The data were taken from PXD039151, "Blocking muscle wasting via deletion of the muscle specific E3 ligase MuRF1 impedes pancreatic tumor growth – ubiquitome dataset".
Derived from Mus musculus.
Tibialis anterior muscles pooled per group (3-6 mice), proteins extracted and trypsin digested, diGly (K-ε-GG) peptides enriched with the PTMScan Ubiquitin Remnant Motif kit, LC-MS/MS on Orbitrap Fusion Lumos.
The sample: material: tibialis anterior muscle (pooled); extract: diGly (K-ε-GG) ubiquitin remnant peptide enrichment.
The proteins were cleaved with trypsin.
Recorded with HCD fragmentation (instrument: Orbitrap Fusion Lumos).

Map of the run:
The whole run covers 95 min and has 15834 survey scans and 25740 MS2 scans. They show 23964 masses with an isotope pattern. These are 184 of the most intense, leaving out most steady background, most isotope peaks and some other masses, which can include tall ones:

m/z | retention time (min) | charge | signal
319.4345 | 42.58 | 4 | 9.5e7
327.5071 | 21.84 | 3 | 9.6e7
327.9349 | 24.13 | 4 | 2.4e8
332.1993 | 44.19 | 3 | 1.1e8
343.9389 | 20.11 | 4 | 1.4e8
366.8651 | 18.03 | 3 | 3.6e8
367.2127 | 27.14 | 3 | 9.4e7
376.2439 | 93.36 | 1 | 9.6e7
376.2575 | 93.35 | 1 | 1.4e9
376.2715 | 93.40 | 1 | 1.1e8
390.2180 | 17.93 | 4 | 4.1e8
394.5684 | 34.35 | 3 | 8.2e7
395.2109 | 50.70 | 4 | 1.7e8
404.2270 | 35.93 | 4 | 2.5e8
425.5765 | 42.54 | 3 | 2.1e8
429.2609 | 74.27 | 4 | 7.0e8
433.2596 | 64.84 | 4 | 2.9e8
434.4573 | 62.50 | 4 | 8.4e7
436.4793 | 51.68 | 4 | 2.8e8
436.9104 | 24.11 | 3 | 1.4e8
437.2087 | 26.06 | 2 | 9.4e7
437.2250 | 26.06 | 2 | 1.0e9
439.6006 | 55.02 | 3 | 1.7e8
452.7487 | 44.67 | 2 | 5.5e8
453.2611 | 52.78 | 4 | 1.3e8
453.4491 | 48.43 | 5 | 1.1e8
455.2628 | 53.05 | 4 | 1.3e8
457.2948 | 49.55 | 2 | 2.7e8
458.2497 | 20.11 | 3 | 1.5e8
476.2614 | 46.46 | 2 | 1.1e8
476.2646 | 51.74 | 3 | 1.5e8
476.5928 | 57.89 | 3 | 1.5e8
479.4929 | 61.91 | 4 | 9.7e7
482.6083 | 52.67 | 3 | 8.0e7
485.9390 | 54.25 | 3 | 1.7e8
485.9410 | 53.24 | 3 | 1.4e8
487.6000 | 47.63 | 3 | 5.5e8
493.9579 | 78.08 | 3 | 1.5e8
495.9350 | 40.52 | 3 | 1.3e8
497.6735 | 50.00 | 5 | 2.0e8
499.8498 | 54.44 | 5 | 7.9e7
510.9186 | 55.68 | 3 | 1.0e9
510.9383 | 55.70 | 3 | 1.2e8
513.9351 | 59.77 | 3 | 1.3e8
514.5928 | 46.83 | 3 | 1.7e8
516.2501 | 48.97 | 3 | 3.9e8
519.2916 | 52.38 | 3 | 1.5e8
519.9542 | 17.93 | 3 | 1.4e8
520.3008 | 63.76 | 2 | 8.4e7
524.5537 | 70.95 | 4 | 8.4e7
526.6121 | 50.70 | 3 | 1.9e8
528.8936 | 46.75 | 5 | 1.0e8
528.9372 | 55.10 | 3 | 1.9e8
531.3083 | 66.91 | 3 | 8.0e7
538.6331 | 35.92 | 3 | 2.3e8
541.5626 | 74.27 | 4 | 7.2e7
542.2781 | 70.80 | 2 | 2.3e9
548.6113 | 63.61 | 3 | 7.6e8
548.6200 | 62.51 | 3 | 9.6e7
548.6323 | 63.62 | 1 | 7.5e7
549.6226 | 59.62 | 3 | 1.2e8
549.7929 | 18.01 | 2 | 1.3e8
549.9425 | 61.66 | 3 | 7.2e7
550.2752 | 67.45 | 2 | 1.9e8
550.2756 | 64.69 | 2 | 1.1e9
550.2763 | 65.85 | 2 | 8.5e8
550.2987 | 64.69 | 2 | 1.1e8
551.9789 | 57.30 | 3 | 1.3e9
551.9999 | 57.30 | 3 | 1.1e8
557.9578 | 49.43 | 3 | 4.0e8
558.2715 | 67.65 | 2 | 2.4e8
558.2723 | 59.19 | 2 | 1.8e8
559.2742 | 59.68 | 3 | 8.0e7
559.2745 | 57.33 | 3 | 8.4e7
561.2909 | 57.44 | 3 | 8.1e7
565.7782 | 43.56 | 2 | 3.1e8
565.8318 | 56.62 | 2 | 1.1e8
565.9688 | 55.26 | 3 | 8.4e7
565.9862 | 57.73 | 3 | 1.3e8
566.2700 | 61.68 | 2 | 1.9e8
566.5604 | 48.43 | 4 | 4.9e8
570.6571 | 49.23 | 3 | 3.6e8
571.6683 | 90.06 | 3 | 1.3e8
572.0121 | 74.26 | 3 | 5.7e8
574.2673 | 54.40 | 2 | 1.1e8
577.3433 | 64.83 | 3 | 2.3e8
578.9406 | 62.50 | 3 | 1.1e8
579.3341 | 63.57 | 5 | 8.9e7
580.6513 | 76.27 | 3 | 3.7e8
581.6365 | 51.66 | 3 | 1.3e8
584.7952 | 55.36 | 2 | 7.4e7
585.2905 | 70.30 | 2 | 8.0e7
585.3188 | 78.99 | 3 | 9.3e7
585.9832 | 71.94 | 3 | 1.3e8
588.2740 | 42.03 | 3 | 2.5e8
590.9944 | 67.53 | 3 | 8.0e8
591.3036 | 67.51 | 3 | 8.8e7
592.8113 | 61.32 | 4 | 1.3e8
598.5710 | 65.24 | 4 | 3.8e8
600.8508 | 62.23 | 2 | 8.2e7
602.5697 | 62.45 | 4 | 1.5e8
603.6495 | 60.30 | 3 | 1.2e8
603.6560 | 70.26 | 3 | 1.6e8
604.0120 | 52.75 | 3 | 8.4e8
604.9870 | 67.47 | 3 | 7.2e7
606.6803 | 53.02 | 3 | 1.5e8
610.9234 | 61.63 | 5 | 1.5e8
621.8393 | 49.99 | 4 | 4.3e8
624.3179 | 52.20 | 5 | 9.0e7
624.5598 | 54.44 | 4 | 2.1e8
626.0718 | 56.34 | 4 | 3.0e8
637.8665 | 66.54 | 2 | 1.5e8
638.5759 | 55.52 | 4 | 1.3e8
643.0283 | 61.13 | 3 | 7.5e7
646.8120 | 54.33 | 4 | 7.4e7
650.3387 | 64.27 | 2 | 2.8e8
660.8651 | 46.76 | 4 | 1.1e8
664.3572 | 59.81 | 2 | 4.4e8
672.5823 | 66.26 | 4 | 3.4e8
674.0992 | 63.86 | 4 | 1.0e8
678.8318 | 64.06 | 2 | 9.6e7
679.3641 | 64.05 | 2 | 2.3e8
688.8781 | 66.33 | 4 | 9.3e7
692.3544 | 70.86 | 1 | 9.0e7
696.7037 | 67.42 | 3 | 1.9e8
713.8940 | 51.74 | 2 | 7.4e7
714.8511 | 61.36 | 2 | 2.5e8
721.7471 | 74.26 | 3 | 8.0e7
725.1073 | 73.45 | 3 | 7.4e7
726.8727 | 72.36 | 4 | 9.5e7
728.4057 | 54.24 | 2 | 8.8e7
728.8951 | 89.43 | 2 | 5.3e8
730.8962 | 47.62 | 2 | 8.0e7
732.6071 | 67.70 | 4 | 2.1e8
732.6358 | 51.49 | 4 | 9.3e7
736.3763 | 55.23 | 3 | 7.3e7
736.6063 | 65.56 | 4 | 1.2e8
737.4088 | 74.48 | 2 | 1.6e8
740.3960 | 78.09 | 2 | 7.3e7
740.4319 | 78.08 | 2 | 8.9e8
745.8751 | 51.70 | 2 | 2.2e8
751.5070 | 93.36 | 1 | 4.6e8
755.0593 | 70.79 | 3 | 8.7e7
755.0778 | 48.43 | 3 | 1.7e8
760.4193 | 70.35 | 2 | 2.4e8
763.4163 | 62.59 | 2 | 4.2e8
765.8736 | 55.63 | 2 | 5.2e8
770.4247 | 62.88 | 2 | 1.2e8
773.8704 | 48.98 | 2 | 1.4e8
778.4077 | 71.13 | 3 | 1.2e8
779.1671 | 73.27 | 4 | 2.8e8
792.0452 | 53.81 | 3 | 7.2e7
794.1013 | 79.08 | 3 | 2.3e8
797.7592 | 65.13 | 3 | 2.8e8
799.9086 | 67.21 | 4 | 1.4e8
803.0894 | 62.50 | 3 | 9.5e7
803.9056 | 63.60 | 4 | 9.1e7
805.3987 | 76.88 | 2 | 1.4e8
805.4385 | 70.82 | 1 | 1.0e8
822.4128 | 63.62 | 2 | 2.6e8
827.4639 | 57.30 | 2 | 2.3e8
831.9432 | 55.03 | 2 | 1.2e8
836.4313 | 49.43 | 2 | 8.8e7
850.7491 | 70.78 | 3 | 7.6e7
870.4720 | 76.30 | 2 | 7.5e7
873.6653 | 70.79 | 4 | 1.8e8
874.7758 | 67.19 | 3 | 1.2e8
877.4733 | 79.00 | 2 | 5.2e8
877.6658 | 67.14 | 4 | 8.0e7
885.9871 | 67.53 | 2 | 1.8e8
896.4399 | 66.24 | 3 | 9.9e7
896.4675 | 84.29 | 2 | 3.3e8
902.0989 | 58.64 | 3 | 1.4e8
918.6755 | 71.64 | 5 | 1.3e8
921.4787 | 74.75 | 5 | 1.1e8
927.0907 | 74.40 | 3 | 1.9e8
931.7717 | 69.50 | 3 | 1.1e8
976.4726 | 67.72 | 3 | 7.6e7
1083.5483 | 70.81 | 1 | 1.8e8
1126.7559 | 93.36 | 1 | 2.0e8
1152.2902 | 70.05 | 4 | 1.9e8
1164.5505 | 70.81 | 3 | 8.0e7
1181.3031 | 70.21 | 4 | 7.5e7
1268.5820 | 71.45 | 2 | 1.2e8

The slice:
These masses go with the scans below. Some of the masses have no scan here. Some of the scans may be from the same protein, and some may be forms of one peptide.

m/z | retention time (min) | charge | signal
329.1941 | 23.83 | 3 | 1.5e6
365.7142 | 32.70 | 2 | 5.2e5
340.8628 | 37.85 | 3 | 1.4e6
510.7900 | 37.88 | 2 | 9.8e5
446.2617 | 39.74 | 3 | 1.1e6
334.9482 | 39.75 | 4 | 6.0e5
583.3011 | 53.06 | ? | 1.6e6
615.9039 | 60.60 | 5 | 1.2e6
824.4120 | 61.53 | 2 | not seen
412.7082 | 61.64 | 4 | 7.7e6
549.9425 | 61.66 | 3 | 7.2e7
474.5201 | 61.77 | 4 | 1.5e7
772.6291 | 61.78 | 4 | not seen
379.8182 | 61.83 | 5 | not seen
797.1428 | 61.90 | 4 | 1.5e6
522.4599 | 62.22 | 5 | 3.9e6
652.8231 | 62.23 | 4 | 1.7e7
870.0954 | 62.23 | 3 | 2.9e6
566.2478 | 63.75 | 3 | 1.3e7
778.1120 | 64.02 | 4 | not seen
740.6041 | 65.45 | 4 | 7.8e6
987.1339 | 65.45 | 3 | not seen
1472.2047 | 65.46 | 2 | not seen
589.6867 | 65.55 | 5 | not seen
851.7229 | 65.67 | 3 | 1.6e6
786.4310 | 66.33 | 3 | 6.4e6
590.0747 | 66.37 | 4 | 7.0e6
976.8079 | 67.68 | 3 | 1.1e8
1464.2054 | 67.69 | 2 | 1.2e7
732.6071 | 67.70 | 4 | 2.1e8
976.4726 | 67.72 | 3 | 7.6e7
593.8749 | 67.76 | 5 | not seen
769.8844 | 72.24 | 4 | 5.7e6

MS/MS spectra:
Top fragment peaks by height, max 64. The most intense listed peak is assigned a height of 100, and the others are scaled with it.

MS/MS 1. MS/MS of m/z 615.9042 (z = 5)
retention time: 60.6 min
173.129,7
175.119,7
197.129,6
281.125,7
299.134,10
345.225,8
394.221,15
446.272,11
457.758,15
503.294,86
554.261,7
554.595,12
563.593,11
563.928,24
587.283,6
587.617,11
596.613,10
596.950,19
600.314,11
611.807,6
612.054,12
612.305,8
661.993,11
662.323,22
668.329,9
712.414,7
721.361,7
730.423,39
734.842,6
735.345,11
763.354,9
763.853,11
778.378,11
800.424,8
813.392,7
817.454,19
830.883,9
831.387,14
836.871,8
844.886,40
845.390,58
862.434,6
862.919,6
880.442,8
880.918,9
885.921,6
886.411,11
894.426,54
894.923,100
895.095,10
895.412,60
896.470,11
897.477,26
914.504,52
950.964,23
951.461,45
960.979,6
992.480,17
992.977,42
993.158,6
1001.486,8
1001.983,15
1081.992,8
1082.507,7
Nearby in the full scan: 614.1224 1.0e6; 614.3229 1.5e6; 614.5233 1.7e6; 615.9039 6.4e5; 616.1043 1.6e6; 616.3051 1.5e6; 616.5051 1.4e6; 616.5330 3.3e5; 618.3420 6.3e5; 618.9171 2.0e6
Ions assigned: y1+ +R (175.119), y3+ +GL (345.225), y4+ +T (446.272), y5+ +G (503.294), y7+ +NL (730.423), y8+ +S (817.454), y9+ +P (914.504), y9++ (457.758), y21+++ (813.392), b4+ (394.221), b12++ (734.842), b13++ +G (763.354), b14++ +Y (844.886), b14+++ (563.593), b15++ +V (894.426), b15+++ (596.613), b16++ +L (950.964), b17++ +T (1001.486), y7-H2O+ (712.414), y8-NH3+ (800.424), y9-NH3+ (897.477), b17-H2O++ (992.480), b17-NH3++ (992.977), parent-H2O^5 (612.305), int PSN-H2O (281.125), int PSN (299.134), b15+++ M+1 (596.950), b13++ M+1 (763.853), b14++ M+1 (845.390), b15++ M+1 (894.923), b16++ M+1 (951.461), b17++ M+1 (1001.983)
Top hit: KAGHPFM[Oxidation]W[Trp->Kynurenin]NEHLGYVLTC[Carbamidomethyl]PSNLGTGLR
Estimated probability: 0.65
Other contenders: KAGHP[Oxidation]FMW[Trp->Kynurenin]NEHLGYVLTC[Carbamidomethyl]PSNLGTGLR (prob. 0.10)
Same sequence; the site is what is uncertain.

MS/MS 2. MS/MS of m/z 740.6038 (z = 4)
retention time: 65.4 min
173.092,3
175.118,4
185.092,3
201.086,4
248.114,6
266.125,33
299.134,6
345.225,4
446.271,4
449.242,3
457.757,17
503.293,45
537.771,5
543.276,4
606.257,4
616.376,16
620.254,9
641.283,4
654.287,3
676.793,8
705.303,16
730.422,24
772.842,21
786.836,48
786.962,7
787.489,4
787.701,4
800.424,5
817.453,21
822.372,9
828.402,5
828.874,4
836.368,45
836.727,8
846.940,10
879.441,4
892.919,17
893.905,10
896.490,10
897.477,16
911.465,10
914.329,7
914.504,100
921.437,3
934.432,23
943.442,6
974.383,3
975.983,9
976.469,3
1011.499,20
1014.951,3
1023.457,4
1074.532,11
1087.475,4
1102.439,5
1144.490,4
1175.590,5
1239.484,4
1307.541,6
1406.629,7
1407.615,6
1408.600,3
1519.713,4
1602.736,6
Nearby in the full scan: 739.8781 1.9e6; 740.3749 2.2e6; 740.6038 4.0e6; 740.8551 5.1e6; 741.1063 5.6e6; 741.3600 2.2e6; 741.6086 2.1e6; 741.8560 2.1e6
Ions assigned: y1+ +R (175.118), y3+ +GL (345.225), y4+ +T (446.271), y5+ +G (503.293), y6+ +L (616.376), y7+ +N (730.422), y8+ +S (817.453), y9+ +P (914.504), y9++ (457.757), y10+ +C[Carbamidomethyl] (1074.532), y10++ (537.771), y11+ +T (1175.590), b3+ +AGH (266.125), b6+ +PFM (641.283), b9+ +W[Dioxidation]NE (1102.439), b10+ +H (1239.484), b10++ (620.254), b11++ +L (676.793), b12++ +G (705.303), b13++ +Y (786.836), b14++ +V (836.368), b15++ +L (892.919), b16++ +T (943.442), b17++ +C[Carbamidomethyl] (1023.457), y8-NH3+ (800.424), y9-H2O+ (896.490), y9-NH3+ (897.477), y9-NH3++ (449.242), b3-H2O+ (248.114), b16-H2O++ (934.432), b17-NH3++ (1014.951), int PS (185.092), int PSN (299.134)
Top hit: AGHPFMW[Dioxidation]NEHLGYVLTC[Carbamidomethyl]PSNLGTGLR
Estimated probability: 0.85

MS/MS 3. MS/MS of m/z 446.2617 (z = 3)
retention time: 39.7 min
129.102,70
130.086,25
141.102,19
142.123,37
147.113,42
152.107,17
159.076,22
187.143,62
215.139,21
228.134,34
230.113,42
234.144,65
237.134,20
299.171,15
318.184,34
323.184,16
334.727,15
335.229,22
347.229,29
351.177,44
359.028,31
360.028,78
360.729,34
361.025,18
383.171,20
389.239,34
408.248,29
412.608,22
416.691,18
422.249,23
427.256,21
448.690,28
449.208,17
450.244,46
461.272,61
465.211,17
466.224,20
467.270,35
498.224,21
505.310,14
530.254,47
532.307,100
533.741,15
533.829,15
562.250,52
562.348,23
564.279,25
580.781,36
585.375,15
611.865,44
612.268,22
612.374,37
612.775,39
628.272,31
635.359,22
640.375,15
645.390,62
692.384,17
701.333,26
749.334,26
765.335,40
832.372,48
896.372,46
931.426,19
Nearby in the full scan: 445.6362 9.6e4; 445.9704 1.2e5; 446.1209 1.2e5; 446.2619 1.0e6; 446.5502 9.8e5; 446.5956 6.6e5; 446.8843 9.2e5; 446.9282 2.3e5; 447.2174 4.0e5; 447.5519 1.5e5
Ions assigned: y1+ +K (147.113), y2+ +S (234.144), y3+ +L (347.229), y4+ +N (461.272), y5+ +A (532.307), y6+ +L (645.390), y10++ (611.865), y10+++ (408.248), y11++ +G (640.375), y11+++ (427.256), b4+ (351.177), b5+ +V (450.244), b6+ +K[GG] (692.384), y1-H2O+ (129.102), y1-NH3+ (130.086), a4+ (323.184), a5+ (422.249), int LAN (299.171)
Top hit: GGVHVK[GG]LANLSK
Estimated probability: 0.99

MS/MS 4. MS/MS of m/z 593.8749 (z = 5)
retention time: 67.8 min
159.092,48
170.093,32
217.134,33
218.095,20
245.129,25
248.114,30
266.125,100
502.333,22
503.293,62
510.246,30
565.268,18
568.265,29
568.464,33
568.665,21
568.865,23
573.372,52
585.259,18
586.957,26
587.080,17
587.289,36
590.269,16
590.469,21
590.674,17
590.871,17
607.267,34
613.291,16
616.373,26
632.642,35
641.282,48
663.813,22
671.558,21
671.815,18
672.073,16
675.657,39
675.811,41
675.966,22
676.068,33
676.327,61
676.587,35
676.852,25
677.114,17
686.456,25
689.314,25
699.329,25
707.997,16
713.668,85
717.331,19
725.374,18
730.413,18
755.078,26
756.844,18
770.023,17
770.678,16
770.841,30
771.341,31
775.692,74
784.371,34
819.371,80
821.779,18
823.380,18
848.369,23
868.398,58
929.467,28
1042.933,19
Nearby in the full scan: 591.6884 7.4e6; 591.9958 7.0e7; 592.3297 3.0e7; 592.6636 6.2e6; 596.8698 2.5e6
Ions assigned: nothing assigned
Top hit: no reliable match

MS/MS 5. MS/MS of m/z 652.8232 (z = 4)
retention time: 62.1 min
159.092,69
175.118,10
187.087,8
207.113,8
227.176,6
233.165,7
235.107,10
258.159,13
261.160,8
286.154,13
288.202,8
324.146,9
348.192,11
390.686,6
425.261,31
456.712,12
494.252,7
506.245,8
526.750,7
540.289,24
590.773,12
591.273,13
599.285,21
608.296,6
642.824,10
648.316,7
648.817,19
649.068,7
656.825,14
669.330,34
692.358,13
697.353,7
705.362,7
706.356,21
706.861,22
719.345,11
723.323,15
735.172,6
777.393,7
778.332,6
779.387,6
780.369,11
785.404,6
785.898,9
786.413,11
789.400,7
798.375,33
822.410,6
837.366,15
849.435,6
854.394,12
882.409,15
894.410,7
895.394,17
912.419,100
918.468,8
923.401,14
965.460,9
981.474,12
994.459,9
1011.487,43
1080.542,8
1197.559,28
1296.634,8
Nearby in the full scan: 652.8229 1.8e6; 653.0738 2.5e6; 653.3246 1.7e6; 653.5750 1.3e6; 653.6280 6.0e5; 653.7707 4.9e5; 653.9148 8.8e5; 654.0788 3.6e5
Ions assigned: y1+ +R (175.118), y2+ +L (288.202), y3+ +H (425.261), y4+ +D (540.289), y5+ +E (669.330), y6+ +E (798.375), y7+ +N (912.419), y7++ (456.712), y8+ +V (1011.487), y8++ (506.245), y9+ +W (1197.559), y9++ (599.285), y10+ +V (1296.634), y10++ (648.817), y11++ +L (705.362), y13++ +SF (822.410), b4+ (494.252), b5+ +N (608.296), b6+ +D (723.323), b7+ +N (837.366), b8+ +K (965.460), b9++ +S (526.750), b11++ +FL (656.825), b12++ +V (706.356), y6-H2O+ (780.369), y6-H2O++ (390.686), y7-H2O+ (894.410), y7-NH3+ (895.394), y8-NH3+ (994.459), y9-NH3++ (590.773), b5-NH3+ (591.273), b12-H2O++ (697.353), parent-H2O++++ (648.316), int SF-CO (207.113), int FL-CO (233.165), int SF (235.107), int VW-CO (258.159), int FL (261.160), int VW (286.154), int WH (324.146), int SFL (348.192), imm. W (159.092), b12++ M+1 (706.861)
Top hit: GIWHNDNKSFLVWVNEEDHLR
Estimated probability: 0.99

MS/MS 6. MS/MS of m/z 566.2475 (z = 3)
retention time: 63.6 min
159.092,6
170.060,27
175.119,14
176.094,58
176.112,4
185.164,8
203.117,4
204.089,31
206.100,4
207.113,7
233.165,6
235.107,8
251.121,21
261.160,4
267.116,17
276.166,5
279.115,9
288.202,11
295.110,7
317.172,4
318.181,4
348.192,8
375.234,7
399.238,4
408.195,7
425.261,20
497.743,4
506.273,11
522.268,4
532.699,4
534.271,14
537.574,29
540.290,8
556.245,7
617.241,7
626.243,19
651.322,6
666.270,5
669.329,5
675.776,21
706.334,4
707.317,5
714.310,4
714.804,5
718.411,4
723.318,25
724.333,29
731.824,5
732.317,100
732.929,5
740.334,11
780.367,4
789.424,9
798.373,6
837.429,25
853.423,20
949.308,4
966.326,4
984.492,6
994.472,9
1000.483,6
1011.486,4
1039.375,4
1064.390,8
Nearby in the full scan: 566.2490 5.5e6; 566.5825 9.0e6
Compared with scan 5, the neutral mass is about 911.54 Da lighter. Recurring here: scan 5's y1+, y2+, y3+, y4+ and y5+.
Ions assigned: y1+ +R (175.119), y2+ +L (288.202), y3+ +H (425.261), y4+ +D (540.290), y5+ +E (669.329), y8+ +VNE[Cation:Fe] (1064.390), y8++ (532.699), b2+ +SF (235.107), b3+ +L (348.192), y5-H2O+ (651.322), y10-H2O++ (666.270), a2+ (207.113), int LVW (399.238), imm. W (159.092)
Top hit: SFLVWVNEEDHLR plus an iron(III) ion in place of three protons (+52.911 Da), site not determined
Estimated probability: 0.90

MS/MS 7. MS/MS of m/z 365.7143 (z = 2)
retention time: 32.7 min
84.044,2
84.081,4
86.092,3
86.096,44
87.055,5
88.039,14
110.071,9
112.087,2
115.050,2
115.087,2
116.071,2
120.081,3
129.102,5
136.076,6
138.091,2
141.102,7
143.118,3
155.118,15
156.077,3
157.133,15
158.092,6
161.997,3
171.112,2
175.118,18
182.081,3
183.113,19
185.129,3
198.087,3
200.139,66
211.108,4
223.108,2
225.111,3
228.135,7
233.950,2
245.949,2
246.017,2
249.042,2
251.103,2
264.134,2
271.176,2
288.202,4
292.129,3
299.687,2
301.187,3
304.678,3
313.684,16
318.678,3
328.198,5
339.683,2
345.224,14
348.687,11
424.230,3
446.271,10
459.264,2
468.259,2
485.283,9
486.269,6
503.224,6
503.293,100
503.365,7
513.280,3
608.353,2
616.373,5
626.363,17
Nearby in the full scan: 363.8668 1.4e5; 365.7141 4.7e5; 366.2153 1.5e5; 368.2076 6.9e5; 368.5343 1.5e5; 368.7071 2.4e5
Compared with scan 2, the neutral mass is about 2228.97 Da lighter. Shared peaks include that scan's y1+, y3+, y4+, y5+ and y6+.
Ions assigned: y1+ +R (175.118), y2+ +L (288.202), y3+ +G (345.224), y4+ +T (446.271), y5+ +G (503.293), y6+ +L (616.373), b2+ +NL (228.135), y1-NH3+ (158.092), y2-NH3+ (271.176), y3-NH3+ (328.198), y5-H2O+ (485.283), y5-NH3+ (486.269), y6-H2O++ (299.687), b2-NH3+ (211.108), a1+ (87.055), a2+ (200.139), int LG-CO (143.118), int LG (171.112), imm. L/I (86.096), imm. R-NH3 (112.087)
Top hit: NLGTGLR
Estimated probability: 0.99

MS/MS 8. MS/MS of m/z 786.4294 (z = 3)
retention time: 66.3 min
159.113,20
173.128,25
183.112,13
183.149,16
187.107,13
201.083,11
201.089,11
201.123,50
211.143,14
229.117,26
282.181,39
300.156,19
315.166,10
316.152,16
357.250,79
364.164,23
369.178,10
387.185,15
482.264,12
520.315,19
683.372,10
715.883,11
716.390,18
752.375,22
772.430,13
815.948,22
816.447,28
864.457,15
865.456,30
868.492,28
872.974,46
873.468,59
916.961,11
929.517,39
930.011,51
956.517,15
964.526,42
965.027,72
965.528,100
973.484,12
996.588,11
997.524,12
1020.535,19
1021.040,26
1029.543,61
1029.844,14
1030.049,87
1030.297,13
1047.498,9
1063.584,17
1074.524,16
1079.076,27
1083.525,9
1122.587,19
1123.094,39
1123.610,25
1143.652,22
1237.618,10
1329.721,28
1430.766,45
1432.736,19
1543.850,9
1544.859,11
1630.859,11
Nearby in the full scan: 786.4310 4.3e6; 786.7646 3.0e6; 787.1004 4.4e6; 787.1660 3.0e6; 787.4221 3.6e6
Ions assigned: y3+ +PLK (357.250), y4+ +Y (520.315), y5+ +Y (683.372), y7+ +GK (868.492), y8+ +K (996.588), y9+ +F (1143.652), y11+ +GE (1329.721), y12+ +T (1430.766), y12++ (715.883), y13+ +L (1543.850), y13++ (772.430), y14+ +S (1630.859), y14++ (815.948), y15++ +N (872.974), y16++ +L (929.517), y17++ +A (965.027), y18++ +E (1029.543), y19++ +V (1079.076), y20++ +S (1122.587), b2+ +LS (201.123), y15-NH3++ (864.457), y17-NH3++ (956.517), y18-H2O++ (1020.535), y18-NH3++ (1021.040), b2-H2O+ (183.112), b3-H2O+ (282.181), b5-H2O+ (482.264), a2+ (173.128), int SV-CO (159.113), int PL-CO (183.149), int SV (187.107), int PL (211.143), int VE (229.117), int VEA (300.156), int LNS (315.166), int SVE (316.152), int SVEA (387.185), y12++ M+1 (716.390), y14++ M+1 (816.447), y15++ M+1 (873.468), y16++ M+1 (930.011), y17++ M+1 (965.528), y18++ M+1 (1030.049), y20++ M+1 (1123.094), y13+ M+1 (1544.859)
Top hit: LSVEALNSLTGEFKGKYYPLK
Estimated probability: 0.99

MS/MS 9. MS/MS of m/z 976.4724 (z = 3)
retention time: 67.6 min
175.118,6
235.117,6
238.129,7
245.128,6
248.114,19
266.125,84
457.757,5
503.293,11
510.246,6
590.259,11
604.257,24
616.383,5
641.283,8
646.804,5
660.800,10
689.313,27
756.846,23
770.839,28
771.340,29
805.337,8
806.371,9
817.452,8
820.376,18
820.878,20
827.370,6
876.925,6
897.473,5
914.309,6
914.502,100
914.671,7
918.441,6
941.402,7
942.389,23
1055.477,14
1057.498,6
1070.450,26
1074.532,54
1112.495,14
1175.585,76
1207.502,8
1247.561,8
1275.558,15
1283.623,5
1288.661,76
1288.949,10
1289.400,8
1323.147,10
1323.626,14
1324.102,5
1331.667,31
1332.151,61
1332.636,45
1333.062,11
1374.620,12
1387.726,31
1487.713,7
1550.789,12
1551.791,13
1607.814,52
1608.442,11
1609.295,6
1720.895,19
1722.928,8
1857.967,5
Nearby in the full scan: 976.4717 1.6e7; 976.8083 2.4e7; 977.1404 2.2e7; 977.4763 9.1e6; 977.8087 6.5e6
Compared with scan 2, this peptide measures about 31.99 Da lighter. Recurring here: that scan's y1+, y5+, y6+, y8+, y9+, y9++, y10+ and y11+. Shifted by that mass, divided by the ion's charge: scan 2's b9+ to 1070.450, b10+ to 1207.502, b10++ to 604.257, b11++ to 660.800, b12++ to 689.313.
Ions assigned: y1+ +R (175.118), y5+ (503.293), y6+ +L (616.383), y8+ +SN (817.452), y9+ +P (914.502), y9++ (457.757), y10+ +C[Carbamidomethyl] (1074.532), y11+ +T (1175.585), y12+ +L (1288.661), y13+ +V (1387.726), y14+ +Y (1550.789), y15+ +G (1607.814), y16+ +L (1720.895), y17+ +H (1857.967), y23++ (1331.667), b3+ +AGH (266.125), b5+ +PF (510.246), b6+ +M (641.283), b7+ +W (827.370), b8+ +N (941.402), b9+ +E (1070.450), b10+ +H (1207.502), b10++ (604.257), b11++ +L (660.800), b12++ +G (689.313), b13++ +Y (770.839), b14++ +V (820.376), b15++ +L (876.925), y9-NH3+ (897.473), y10-NH3+ (1057.498), y23-NH3++ (1323.147), b3-H2O+ (248.114), b16-H2O++ (918.441), a3+ (238.129), int HP (235.117), int PF (245.128), int PFMWNE (805.337), b13++ M+1 (771.340), b14++ M+1 (820.878), y14+ M+1 (1551.791)
Top hit: AGHPFMWNEHLGYVLTC[Carbamidomethyl]PSNLGTGLR
Estimated probability: 0.99

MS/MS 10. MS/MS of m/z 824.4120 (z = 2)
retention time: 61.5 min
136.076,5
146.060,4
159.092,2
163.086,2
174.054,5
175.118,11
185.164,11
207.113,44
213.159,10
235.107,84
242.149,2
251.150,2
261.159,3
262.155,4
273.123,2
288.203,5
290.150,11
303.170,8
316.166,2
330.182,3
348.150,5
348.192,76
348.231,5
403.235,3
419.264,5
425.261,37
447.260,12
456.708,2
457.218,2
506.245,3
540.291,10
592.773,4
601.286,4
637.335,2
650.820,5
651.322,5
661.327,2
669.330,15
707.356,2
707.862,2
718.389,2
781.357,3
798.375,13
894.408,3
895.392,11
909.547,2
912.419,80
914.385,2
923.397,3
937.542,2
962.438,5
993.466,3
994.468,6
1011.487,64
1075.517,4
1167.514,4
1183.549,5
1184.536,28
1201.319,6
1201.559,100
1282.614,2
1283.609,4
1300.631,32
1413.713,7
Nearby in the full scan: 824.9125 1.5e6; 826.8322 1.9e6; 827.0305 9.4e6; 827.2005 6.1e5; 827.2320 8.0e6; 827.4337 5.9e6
Compared with scan 6, this peptide measures about 48.91 Da lighter. Recurring here: that scan's b2+, b3+, y1+, y2+, y3+, y4+ and y5+.
Ions assigned: y1+ +R (175.118), y2+ +L (288.203), y3+ +H (425.261), y4+ +D (540.291), y5+ +E (669.330), y6+ +E (798.375), y7+ +N (912.419), y7++ (456.708), y8+ +V (1011.487), y8++ (506.245), y9+ +W[Trp->Kynurenin] (1201.559), y9++ (601.286), y10+ +V (1300.631), y10++ (650.820), y11+ +L (1413.713), y11++ (707.356), b2+ +SF (235.107), b3+ +L (348.192), b4+ +V (447.260), b5+ +W[Trp->Kynurenin] (637.335), y5-H2O+ (651.322), y6-NH3+ (781.357), y7-H2O+ (894.408), y7-NH3+ (895.392), y8-H2O+ (993.466), y8-NH3+ (994.468), y9-H2O+ (1183.549), y9-NH3+ (1184.536), y9-NH3++ (592.773), y10-H2O+ (1282.614), y10-NH3+ (1283.609), b3-H2O+ (330.182), b6-H2O+ (718.389), a2+ (207.113), a4+ (419.264), int LV-CO (185.164), int LV (213.159), int HL (251.150), int FL (261.159), int VW[Trp->Kynurenin]-CO (262.155), int VW[Trp->Kynurenin] (290.150), int LVW[Trp->Kynurenin] (403.235), imm. W (159.092), y11++ M+1 (707.862)
Top hit: SFLVW[Trp->Kynurenin]VNEEDHLR
Estimated probability: 0.90

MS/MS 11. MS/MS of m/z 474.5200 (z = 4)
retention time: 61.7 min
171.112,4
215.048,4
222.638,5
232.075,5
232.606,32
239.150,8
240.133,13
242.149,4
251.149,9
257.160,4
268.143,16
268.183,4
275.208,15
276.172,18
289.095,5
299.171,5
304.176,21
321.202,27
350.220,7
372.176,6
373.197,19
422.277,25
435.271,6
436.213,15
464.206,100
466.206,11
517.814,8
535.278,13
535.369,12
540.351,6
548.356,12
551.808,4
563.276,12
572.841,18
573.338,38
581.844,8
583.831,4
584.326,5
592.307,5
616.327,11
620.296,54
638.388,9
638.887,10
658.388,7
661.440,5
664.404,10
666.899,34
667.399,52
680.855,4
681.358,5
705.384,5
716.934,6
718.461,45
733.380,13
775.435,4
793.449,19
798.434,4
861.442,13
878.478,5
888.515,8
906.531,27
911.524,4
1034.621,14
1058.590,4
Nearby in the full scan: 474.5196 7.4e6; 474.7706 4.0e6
Ions assigned: y2+ +KK (275.208), y3+ +F (422.277), y4++ +I (268.183), y5+ +E (664.404), y6+ +E (793.449), y7+ +I (906.531), y8+ +K (1034.621), y8++ (517.814), y9++ +Q (581.844), y10++ +L (638.388), y11++ +G (666.899), b2+ +RF (304.176), b3+ +C[Carbamidomethyl] (464.206), b3++ (232.606), b4+ +V (563.276), b5+ +G (620.296), b6+ +L (733.380), b7+ +Q (861.442), b9++ +KI (551.808), b10++ +E (616.327), b11++ +E (680.855), y6-H2O+ (775.435), y7-H2O+ (888.515), y9-H2O++ (572.841), y9-NH3++ (573.338), y11-NH3++ (658.388), a3+ (436.213), a4+ (535.278), a6+ (705.384), int GL (171.112), int LQ (242.149), int QK (257.160), int FK (276.172), int GLQ (299.171), int IEE (372.176), y10++ M+1 (638.887), y11++ M+1 (667.399), b11++ M+1 (681.358)
Top hit: RFC[Carbamidomethyl]VGLQKIEEIFKK
Estimated probability: 0.99

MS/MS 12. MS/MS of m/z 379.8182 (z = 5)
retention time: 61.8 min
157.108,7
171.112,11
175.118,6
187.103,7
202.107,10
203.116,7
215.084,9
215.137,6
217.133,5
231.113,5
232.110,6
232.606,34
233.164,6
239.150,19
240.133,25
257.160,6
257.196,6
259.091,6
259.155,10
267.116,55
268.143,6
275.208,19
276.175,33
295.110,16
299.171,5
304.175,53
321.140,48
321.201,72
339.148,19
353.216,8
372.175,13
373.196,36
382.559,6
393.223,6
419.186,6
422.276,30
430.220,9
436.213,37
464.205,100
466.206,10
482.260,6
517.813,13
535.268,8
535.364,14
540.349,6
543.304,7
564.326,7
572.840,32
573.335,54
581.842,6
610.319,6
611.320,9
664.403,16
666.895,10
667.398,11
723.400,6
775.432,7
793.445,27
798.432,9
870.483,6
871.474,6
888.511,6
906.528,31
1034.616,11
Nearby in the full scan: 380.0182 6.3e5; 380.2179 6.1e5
The same neutral mass as scan 11, in a different charge state and at about the same time. Shared peaks include scan 11's y3+, y5+, y6+, y7+, y8+, y8++, y9++ and y11++.
Ions assigned: y2+ +KK (275.208), y3+ +F (422.276), y4+ +I (535.364), y5+ +E (664.403), y6+ +E (793.445), y7+ +I (906.528), y8+ +K (1034.616), y8++ (517.813), y9++ +Q (581.842), y11++ +GL (666.895), b2+ +RF (304.175), b3+ +C[Carbamidomethyl] (464.205), b3++ (232.606), y2-H2O+ (257.196), y6-H2O+ (775.432), y7-H2O+ (888.511), y9-H2O++ (572.840), y9-NH3++ (573.335), b9-NH3++ (543.304), a3+ (436.213), int GL (171.112), int QK (257.160), int EE (259.091), int GLQ (299.171), int IEE (372.175), y11++ M+1 (667.398)
Top hit: RFC[Carbamidomethyl]VGLQKIEEIFKK
Estimated probability: 0.99

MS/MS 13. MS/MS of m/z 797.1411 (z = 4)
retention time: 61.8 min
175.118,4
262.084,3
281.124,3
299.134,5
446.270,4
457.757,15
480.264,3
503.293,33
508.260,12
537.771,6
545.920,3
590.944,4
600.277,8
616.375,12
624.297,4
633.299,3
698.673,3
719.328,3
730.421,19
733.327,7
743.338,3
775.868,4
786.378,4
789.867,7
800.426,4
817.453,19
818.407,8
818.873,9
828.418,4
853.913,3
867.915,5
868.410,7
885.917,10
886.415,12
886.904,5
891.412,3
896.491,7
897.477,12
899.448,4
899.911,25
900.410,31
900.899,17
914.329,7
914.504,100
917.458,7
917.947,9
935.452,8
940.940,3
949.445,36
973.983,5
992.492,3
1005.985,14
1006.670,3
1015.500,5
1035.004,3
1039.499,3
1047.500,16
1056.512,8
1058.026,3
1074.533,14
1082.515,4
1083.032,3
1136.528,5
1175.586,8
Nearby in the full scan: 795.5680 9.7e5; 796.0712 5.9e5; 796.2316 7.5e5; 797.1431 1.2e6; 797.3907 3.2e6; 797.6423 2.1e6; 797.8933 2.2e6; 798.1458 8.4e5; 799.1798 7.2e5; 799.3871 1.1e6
Against scan 9, the neutral mass is about 258.14 Da heavier. Shared peaks include scan 9's y1+, y5+, y6+, y8+, y9+, y9++, y10+ and y11+. Shifted by that mass, divided by the ion's charge: that scan's b10++ to 733.327 (b11++ here), b11++ to 789.867 (b12++ here), b13++ to 899.911 (b14++ here), b14++ to 949.445 (b15++ here), b15++ to 1005.985 (b16++ here).
Ions assigned: y1+ +R (175.118), y4+ +TGL (446.270), y5+ +G (503.293), y6+ +L (616.375), y7+ +N (730.421), y8+ +S (817.453), y9+ +P (914.504), y9++ (457.757), y10+ +C[Carbamidomethyl] (1074.533), y10++ (537.771), y11+ +T (1175.586), b4+ (508.260), b9++ (600.277), b11++ +EH (733.327), b12++ +L (789.867), b13+++ +G (545.920), b14++ +Y (899.911), b15++ +V (949.445), b15+++ (633.299), b16++ +L (1005.985), b17++ +T (1056.512), b18++ +C[Carbamidomethyl] (1136.528), y8-NH3+ (800.426), y9-H2O+ (896.491), y9-NH3+ (897.477), b15-NH3++ (940.940), b17-H2O++ (1047.500), a4+ (480.264), int TC[Carbamidomethyl] (262.084), int PSN-H2O (281.124), int PSN (299.134), b14++ M+1 (900.410)
Top hit: K[GG]AGHPFM[Oxidation]WNEHLGYVLTC[Carbamidomethyl]PSNLGTGLR
Estimated probability: 0.99

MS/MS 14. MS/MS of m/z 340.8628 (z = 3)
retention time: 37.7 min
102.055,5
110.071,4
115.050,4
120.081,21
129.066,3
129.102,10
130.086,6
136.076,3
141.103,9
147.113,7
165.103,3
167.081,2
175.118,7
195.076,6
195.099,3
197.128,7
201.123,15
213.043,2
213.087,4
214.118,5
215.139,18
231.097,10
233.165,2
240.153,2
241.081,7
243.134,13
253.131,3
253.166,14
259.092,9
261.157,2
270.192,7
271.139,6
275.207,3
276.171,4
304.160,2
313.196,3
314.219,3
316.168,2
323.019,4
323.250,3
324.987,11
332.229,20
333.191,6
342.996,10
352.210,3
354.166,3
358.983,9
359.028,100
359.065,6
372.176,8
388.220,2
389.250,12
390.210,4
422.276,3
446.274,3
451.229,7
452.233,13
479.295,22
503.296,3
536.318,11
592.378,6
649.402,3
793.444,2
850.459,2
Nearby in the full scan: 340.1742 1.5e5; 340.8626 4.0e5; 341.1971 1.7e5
Ions assigned: y1+ +K (147.113), y2+ +K[GG] (389.250), y3+ +F (536.318), y4+ +I (649.402), b2+ +IE (243.134), b3+ +E (372.176), y1-H2O+ (129.102), y1-NH3+ (130.086), b3-H2O+ (354.166), a2+ (215.139), int IFK[GG] (503.296), imm. E (102.055), imm. F (120.081)
Top hit: IEEIFK[GG]K
Estimated probability: 0.98

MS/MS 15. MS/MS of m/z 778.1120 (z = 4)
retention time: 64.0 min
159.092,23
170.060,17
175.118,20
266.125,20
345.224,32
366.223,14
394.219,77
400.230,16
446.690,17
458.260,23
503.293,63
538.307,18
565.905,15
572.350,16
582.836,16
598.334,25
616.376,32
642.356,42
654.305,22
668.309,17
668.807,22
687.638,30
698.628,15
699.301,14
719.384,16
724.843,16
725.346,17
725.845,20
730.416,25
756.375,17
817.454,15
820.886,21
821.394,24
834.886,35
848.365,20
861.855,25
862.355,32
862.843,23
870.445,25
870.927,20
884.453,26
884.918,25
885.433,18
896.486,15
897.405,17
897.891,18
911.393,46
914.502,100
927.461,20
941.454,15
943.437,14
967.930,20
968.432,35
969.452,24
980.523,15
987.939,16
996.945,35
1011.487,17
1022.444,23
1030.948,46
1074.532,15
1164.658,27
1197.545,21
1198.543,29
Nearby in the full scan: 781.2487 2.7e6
Ions assigned: y1+ +R (175.118), y3+ +GL (345.224), y5+ +GT (503.293), y6+ +L (616.376), y7+ +N (730.416), y8+ +S (817.454), y9+ +P (914.502), y10+ +C[Carbamidomethyl] (1074.532), b4+ (394.219), b14++ (861.855), b15++ +V (911.393), b16++ +L (967.930), y9-H2O+ (896.486), a4+ (366.223), int AGH (266.125), imm. W (159.092), b14++ M+1 (862.355), b16++ M+1 (968.432)
Top hit: KAGHPFM[Oxidation]WNEHLGYVLTC[Carbamidomethyl]PSNLGTGLR + a calcium ion in place of two protons (+37.947 Da) (site open)
Estimated probability: 0.30
Other contenders: KAGHP[Oxidation]FMWNEHLGYVLTC[Carbamidomethyl]PSNLGTGLR + a calcium ion in place of two protons (+37.947 Da) (site open) (prob. 0.05)
Same sequence; the site is what is uncertain.

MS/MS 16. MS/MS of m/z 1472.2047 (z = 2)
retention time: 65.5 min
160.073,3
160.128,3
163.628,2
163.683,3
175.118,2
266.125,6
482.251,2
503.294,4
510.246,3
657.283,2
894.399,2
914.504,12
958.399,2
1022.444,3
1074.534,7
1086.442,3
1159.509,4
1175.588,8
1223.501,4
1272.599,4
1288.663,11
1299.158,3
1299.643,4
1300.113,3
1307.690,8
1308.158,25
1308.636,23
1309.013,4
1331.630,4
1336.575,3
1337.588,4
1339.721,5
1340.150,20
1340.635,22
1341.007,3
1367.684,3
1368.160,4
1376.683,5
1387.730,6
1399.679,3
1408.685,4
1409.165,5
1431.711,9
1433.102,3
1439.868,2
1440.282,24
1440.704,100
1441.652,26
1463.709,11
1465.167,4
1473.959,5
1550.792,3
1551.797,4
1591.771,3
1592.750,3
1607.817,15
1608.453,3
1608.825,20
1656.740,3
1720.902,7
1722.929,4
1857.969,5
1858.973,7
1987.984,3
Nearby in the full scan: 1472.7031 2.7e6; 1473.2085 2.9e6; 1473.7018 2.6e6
Relative to scan 9, the neutral mass is about 16.00 Da heavier. Recurring here: scan 9's y10+, y11+, y12+, y13+, y14+, y15+, y16+ and y17+. Moved by the same mass: scan 9's b6+ to 657.283, b9+ to 1086.442, b10+ to 1223.501.
Ions assigned: y1+ +R (175.118), y5+ (503.294), y9+ (914.504), y10+ +C[Carbamidomethyl] (1074.534), y11+ +T (1175.588), y12+ +L (1288.663), y13+ +V (1387.730), y14+ +Y (1550.792), y15+ +G (1607.817), y16+ +L (1720.902), y17+ +H (1857.969), b3+ +AGH (266.125), b5+ +PF (510.246), b6+ +M[Oxidation] (657.283), b9+ +WNE (1086.442), b10+ +H (1223.501), b11+ +L (1336.575), b23++ (1300.113), y24-NH3++ (1399.679), b9-CH4SO+ (1022.444), b10-CH4SO+ (1159.509), a5+ (482.251), parent-NH3++ (1463.709), b11+ M+1 (1337.588), y14+ M+1 (1551.797), y15+ M+1 (1608.825), y17+ M+1 (1858.973)
Top hit: AGHPFM[Oxidation]WNEHLGYVLTC[Carbamidomethyl]PSNLGTGLR
Estimated probability: 0.99

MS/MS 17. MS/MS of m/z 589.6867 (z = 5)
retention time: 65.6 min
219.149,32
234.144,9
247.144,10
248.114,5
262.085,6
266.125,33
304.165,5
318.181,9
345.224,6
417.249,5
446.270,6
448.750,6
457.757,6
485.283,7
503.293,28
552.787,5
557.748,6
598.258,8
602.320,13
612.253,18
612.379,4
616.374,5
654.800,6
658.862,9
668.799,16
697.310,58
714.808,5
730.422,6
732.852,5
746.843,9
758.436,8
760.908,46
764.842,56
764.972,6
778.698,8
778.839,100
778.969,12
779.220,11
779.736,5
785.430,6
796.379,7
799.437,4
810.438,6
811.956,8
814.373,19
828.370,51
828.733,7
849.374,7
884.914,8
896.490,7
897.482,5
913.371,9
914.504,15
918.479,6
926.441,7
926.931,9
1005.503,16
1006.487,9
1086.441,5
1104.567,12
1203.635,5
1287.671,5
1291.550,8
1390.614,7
Ions assigned: y3+ +GLR (345.224), y4+ +T (446.270), y5+ +G (503.293), y6+ +L (616.374), y7+ +N (730.422), y9+ +PS (914.504), y9++ (457.757), b3+ +AGH (266.125), b9+ (1086.441), b10++ +H (612.253), b11++ +L (668.799), b12++ +G (697.310), b13++ +Y (778.839), b14++ +V (828.370), b15++ +L (884.914), b21+++ (814.373), y5-H2O+ (485.283), y8-H2O+ (799.437), y9-H2O+ (896.490), y9-NH3+ (897.482), y9-H2O++ (448.750), b3-H2O+ (248.114), b16-H2O++ (926.441), b16-NH3++ (926.931), int TC[Carbamidomethyl] (262.085)
Top hit: AGHPFM[Oxidation]WNEHLGYVLTC[Carbamidomethyl]PSNLGTGLR isolated at M+1
Estimated probability: 0.75
Other contenders: AGHP[Oxidation]FMWNEHLGYVLTC[Carbamidomethyl]PSNLGTGLR isolated at M+1 (prob. 0.15); AGHPFMW[Oxidation]NEHLGYVLTC[Carbamidomethyl]PSNLGTGLR isolated at M+1 (prob. 0.10)
Same sequence; the site is what is uncertain.

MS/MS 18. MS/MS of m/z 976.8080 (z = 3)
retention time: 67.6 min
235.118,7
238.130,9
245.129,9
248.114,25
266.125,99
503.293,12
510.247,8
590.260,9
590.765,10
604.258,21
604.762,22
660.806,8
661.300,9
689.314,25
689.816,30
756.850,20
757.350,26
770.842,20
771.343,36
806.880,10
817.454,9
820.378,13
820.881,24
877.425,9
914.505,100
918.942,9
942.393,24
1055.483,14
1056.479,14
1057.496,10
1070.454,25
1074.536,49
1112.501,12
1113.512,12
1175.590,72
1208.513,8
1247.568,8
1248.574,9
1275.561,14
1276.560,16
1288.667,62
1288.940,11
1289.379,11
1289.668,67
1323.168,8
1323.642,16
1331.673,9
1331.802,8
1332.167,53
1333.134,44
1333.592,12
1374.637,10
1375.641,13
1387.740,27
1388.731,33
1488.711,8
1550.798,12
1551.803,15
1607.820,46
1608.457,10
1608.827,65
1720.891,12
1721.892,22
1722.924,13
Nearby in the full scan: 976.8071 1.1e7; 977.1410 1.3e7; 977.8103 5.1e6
Ions assigned: y5+ (503.293), y8+ +SNL (817.454), y9+ +P (914.505), y10+ +C[Carbamidomethyl] (1074.536), y11+ +T (1175.590), y12+ +L (1288.667), y13+ +V (1387.740), y14+ +Y (1550.798), y15+ +G (1607.820), y16+ +L (1720.891), b3+ +AGH (266.125), b5+ +PF (510.247), b9+ (1070.454), b10++ +H (604.258), b11++ +L (660.806), b12++ +G (689.314), b13++ +Y (770.842), b14++ +V (820.378), b3-H2O+ (248.114), b16-NH3++ (918.942), a3+ (238.130), int HP (235.118), int PF (245.129), b10++ M+1 (604.762), b12++ M+1 (689.816), b13++ M+1 (771.343), b14++ M+1 (820.881), y12+ M+1 (1289.668), y14+ M+1 (1551.803), y15+ M+1 (1608.827), y16+ M+1 (1721.892)
Top hit: AGHPFMWNEHLGYVLTC[Carbamidomethyl]PSNLGTGLR isolated at M+1
Estimated probability: 0.90

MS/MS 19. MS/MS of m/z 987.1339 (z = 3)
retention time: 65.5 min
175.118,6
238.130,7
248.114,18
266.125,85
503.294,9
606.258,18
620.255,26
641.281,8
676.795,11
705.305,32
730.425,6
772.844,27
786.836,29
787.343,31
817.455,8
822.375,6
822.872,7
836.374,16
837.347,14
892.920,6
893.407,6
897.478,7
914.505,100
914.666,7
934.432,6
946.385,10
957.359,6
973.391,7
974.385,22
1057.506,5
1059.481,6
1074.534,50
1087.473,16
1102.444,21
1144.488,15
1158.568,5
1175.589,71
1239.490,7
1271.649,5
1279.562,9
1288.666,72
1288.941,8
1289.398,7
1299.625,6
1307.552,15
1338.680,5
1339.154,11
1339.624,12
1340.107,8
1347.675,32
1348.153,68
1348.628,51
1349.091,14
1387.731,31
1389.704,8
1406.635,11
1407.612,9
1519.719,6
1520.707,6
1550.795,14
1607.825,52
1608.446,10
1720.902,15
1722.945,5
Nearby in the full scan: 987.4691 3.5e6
Same neutral mass as scan 2, at another charge and at about the same time. Recurring here: scan 2's b15++, y1+, y5+, y7+, y8+, y9+, y10+ and y11+.
Ions assigned: y1+ +R (175.118), y5+ (503.294), y7+ +NL (730.425), y8+ +S (817.455), y9+ +P (914.505), y10+ +C[Carbamidomethyl] (1074.534), y11+ +T (1175.589), y12+ +L (1288.666), y13+ +V (1387.731), y14+ +Y (1550.795), y15+ +G (1607.825), y16+ +L (1720.902), b3+ +AGH (266.125), b6+ +PFM (641.281), b8+ +W[Dioxidation]N (973.391), b9+ +E (1102.444), b10+ +H (1239.490), b10++ (620.255), b11++ +L (676.795), b12++ +G (705.305), b13++ +Y (786.836), b14++ +V (836.374), b15++ +L (892.920), y9-NH3+ (897.478), y10-NH3+ (1057.506), y11-NH3+ (1158.568), y12-NH3+ (1271.649), y23-NH3++ (1339.154), b3-H2O+ (248.114), b16-H2O++ (934.432), a3+ (238.130), b13++ M+1 (787.343)
Top hit: AGHPFMW[Dioxidation]NEHLGYVLTC[Carbamidomethyl]PSNLGTGLR
Estimated probability: 0.85

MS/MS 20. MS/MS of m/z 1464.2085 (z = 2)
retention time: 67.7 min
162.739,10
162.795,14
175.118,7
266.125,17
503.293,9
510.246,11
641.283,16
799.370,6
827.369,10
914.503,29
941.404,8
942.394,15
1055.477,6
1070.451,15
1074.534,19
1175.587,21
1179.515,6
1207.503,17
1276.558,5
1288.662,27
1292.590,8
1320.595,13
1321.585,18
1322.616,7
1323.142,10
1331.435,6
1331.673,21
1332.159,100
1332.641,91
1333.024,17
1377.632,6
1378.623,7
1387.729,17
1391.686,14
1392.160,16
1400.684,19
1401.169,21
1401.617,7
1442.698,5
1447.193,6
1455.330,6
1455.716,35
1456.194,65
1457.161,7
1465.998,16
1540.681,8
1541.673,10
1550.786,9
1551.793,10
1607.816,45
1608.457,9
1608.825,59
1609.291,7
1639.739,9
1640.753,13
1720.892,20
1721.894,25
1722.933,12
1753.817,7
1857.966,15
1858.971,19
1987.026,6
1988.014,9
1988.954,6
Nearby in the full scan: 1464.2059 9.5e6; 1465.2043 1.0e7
The same neutral mass as scan 9, at another charge and at about the same time. Shared peaks include scan 9's y10+, y11+, y12+, y13+, y14+, y15+, y16+ and y17+.
Ions assigned: y1+ +R (175.118), y5+ (503.293), y9+ (914.503), y10+ +C[Carbamidomethyl] (1074.534), y11+ +T (1175.587), y12+ +L (1288.662), y13+ +V (1387.729), y14+ +Y (1550.786), y15+ +G (1607.816), y16+ +L (1720.892), y17+ +H (1857.966), y18+ +E (1987.026), b3+ +AGH (266.125), b5+ +PF (510.246), b6+ +M (641.283), b7+ +W (827.369), b8+ +N (941.404), b9+ +E (1070.451), b10+ +H (1207.503), b11+ +L (1320.595), b12+ +G (1377.632), b13+ +Y (1540.681), b14+ +V (1639.739), y23-NH3++ (1323.142), y24-NH3++ (1391.686), a7+ (799.370), a10+ (1179.515), a11+ (1292.590), parent-NH3++ (1455.716), b12+ M+1 (1378.623), b13+ M+1 (1541.673), y14+ M+1 (1551.793), y15+ M+1 (1608.825), b14+ M+1 (1640.753), y16+ M+1 (1721.894), y17+ M+1 (1858.971), y18+ M+1 (1988.014)
Top hit: AGHPFMWNEHLGYVLTC[Carbamidomethyl]PSNLGTGLR
Estimated probability: 0.99

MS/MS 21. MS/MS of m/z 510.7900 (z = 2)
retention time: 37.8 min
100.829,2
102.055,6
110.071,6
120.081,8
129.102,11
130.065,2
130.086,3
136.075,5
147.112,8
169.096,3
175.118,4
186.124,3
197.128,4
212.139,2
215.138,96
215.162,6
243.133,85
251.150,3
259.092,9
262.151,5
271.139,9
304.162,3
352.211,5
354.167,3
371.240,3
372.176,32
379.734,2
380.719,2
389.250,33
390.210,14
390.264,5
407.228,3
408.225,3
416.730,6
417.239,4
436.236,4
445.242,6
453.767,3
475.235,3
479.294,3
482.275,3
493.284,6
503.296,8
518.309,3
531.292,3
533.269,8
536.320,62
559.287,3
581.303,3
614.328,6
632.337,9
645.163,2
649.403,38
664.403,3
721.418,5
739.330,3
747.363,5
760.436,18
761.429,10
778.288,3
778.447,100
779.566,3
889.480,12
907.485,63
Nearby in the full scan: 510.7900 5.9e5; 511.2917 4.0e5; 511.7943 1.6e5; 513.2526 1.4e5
Same neutral mass as scan 14, in a different charge state and at about the same time. The peaks in common include scan 14's b2+, b3+, y1+, y2+, y3+ and y4+.
Ions assigned: y1+ +K (147.112), y2+ +K[GG] (389.250), y3+ +F (536.320), y4+ +I (649.403), y5+ +E (778.447), y6+ +E (907.485), b2+ +IE (243.133), b3+ +E (372.176), y1-H2O+ (129.102), y1-NH3+ (130.086), y2-H2O+ (371.240), y3-H2O+ (518.309), y5-H2O+ (760.436), y5-H2O++ (380.719), y6-H2O+ (889.480), y6-H2O++ (445.242), b3-H2O+ (354.167), a2+ (215.138), int EE (259.092), int FK[GG] (390.210), int IFK[GG] (503.296), int EIFK[GG] (632.337), imm. E (102.055), imm. F (120.081)
Top hit: IEEIFK[GG]K
Estimated probability: 0.99

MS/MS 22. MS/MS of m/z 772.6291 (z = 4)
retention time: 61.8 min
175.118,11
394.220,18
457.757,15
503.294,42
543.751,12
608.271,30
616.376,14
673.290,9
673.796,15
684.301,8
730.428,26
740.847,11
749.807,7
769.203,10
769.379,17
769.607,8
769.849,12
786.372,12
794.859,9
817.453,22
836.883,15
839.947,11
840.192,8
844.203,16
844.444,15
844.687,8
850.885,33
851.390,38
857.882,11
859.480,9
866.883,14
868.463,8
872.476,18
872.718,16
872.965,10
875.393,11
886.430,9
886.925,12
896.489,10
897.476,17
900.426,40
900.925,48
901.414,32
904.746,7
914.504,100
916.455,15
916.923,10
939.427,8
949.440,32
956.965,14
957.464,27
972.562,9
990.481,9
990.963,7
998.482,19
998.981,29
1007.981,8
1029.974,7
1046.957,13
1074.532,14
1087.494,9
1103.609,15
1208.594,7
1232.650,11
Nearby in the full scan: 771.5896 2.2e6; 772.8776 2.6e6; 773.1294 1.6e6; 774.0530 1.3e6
Compared with scan 2, the neutral mass is about 128.10 Da heavier. Shared peaks include scan 2's y1+, y5+, y6+, y7+, y8+, y9+, y9++ and y10+. Shifted by that mass, divided by the ion's charge: scan 2's b3+ to 394.220 (b4+ here), b6+ to 769.379 (b7+ here), b10++ to 684.301 (b11++ here), b11++ to 740.847 (b12++ here), b13++ to 850.885 (b14++ here).
Ions assigned: y1+ +R (175.118), y5+ (503.294), y6+ +L (616.376), y7+ +N (730.428), y8+ +S (817.453), y9+ +P (914.504), y9++ (457.757), y10+ +C[Carbamidomethyl] (1074.532), b4+ (394.220), b7+ +PFM (769.379), b11++ (684.301), b12++ +L (740.847), b14++ +GY (850.885), b15++ +V (900.426), b16++ +L (956.965), b18++ +TC[Carbamidomethyl] (1087.494), y9-H2O+ (896.489), y9-NH3+ (897.476), b17-H2O++ (998.482), b17-NH3++ (998.981), b14++ M+1 (851.390), b15++ M+1 (900.925), b16++ M+1 (957.464)
Top hit: KAGHPFMW[Dioxidation]NEHLGYVLTC[Carbamidomethyl]PSNLGTGLR
Estimated probability: 0.80

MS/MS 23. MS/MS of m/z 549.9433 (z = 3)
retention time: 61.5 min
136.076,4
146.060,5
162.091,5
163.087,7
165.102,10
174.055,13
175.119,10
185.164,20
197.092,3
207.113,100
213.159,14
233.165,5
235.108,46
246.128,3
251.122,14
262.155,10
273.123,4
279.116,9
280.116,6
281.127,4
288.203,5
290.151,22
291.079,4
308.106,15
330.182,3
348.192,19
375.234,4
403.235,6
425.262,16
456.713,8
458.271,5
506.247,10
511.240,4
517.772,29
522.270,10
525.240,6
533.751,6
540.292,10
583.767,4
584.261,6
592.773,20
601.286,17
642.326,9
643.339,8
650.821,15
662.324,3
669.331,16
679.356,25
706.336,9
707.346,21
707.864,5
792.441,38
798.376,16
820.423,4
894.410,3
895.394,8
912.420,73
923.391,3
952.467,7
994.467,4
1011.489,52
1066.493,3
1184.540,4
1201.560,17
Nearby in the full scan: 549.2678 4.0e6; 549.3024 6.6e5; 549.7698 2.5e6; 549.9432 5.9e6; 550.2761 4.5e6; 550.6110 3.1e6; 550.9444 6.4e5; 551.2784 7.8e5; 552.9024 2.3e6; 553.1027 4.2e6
Same neutral mass as scan 10, in a different charge state and at about the same time. The peaks in common include that scan's y6+, y7+, y7++, y8+, y8++, y9+, y9++ and y10++.
Ions assigned: y1+ +R (175.119), y2+ +L (288.203), y3+ +H (425.262), y4+ +D (540.292), y5+ +E (669.331), y6+ +E (798.376), y7+ +N (912.420), y7++ (456.713), y8+ +V (1011.489), y8++ (506.247), y9+ +W[Trp->Kynurenin] (1201.560), y9++ (601.286), y10++ +V (650.821), b2+ +SF (235.108), b3+ +L (348.192), y7-H2O+ (894.410), y7-NH3+ (895.394), y8-NH3+ (994.467), y9-NH3+ (1184.540), y9-NH3++ (592.773), b3-H2O+ (330.182), a2+ (207.113), int LV-CO (185.164), int LV (213.159), int VW[Trp->Kynurenin]-CO (262.155), int VW[Trp->Kynurenin] (290.151), int LVW[Trp->Kynurenin] (403.235)
Top hit: SFLVW[Trp->Kynurenin]VNEEDHLR
Estimated probability: 0.90

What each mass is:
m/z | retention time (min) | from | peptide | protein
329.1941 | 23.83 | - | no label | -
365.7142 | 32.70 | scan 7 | NLGTGLR | Ckm (or a close relative)
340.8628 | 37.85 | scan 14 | IEEIFK[GG]K | Ckm
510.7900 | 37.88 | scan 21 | IEEIFK[GG]K | Ckm
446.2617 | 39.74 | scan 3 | GGVHVK[GG]LANLSK | Ckm
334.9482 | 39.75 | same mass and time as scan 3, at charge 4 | GGVHVK[GG]LANLSK | Ckm
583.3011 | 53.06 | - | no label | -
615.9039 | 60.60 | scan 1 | KAGHPFM[Oxidation]W[Trp->Kynurenin]NEHLGYVLTC[Carbamidomethyl]PSNLGTGLR (uncertain) | Ckm, if the peptide is right
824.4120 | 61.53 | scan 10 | SFLVW[Trp->Kynurenin]VNEEDHLR | Ckm
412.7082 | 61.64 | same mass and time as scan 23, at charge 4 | SFLVW[Trp->Kynurenin]VNEEDHLR | Ckm
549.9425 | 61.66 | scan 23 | SFLVW[Trp->Kynurenin]VNEEDHLR | Ckm
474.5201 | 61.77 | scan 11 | RFC[Carbamidomethyl]VGLQKIEEIFKK | Ckm
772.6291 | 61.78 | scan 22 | KAGHPFMW[Dioxidation]NEHLGYVLTC[Carbamidomethyl]PSNLGTGLR (uncertain) | Ckm, if the peptide is right
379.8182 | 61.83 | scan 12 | RFC[Carbamidomethyl]VGLQKIEEIFKK | Ckm
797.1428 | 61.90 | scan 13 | K[GG]AGHPFM[Oxidation]WNEHLGYVLTC[Carbamidomethyl]PSNLGTGLR | Ckm
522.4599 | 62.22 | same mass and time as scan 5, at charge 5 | GIWHNDNKSFLVWVNEEDHLR | Ckm
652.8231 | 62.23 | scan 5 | GIWHNDNKSFLVWVNEEDHLR | Ckm
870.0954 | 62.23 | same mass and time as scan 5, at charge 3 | GIWHNDNKSFLVWVNEEDHLR | Ckm
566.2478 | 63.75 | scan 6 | SFLVWVNEEDHLR, carrying an iron(III) ion in place of three protons (+52.911 Da) at an undetermined site | Ckm
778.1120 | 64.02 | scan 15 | KAGHPFM[Oxidation]WNEHLGYVLTC[Carbamidomethyl]PSNLGTGLR plus a calcium ion in place of two protons (+37.947 Da), site not determined (only a guess) | Ckm, if the peptide is right
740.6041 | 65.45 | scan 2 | AGHPFMW[Dioxidation]NEHLGYVLTC[Carbamidomethyl]PSNLGTGLR | Ckm
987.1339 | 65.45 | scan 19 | AGHPFMW[Dioxidation]NEHLGYVLTC[Carbamidomethyl]PSNLGTGLR | Ckm
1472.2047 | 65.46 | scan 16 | AGHPFM[Oxidation]WNEHLGYVLTC[Carbamidomethyl]PSNLGTGLR | Ckm
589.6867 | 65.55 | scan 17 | AGHPFM[Oxidation]WNEHLGYVLTC[Carbamidomethyl]PSNLGTGLR isolated at M+1 (site uncertain) | Ckm
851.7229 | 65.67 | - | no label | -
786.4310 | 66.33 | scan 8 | LSVEALNSLTGEFKGKYYPLK | Ckm
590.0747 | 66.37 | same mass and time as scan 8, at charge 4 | LSVEALNSLTGEFKGKYYPLK | Ckm
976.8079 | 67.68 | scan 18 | AGHPFMWNEHLGYVLTC[Carbamidomethyl]PSNLGTGLR isolated at M+1 | Ckm
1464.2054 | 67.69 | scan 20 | AGHPFMWNEHLGYVLTC[Carbamidomethyl]PSNLGTGLR | Ckm
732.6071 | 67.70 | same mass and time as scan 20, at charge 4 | AGHPFMWNEHLGYVLTC[Carbamidomethyl]PSNLGTGLR | Ckm
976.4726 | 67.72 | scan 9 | AGHPFMWNEHLGYVLTC[Carbamidomethyl]PSNLGTGLR | Ckm
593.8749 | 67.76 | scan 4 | no label | -
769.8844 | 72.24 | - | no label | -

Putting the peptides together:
- Scans 2, 3, 5, 6, 7, 8, 9, 10, 11, 12, 13, 14, 16, 17, 18, 19, 20, 21 and 23: 9 peptides of Creatine kinase M-type (Ckm, P07310). These scans cover residues 157-177, 216-236 and 252-304 of its 381 residues. 1 of the peptides could also come from a close relative. Scans 1, 15 and 22 may belong here too.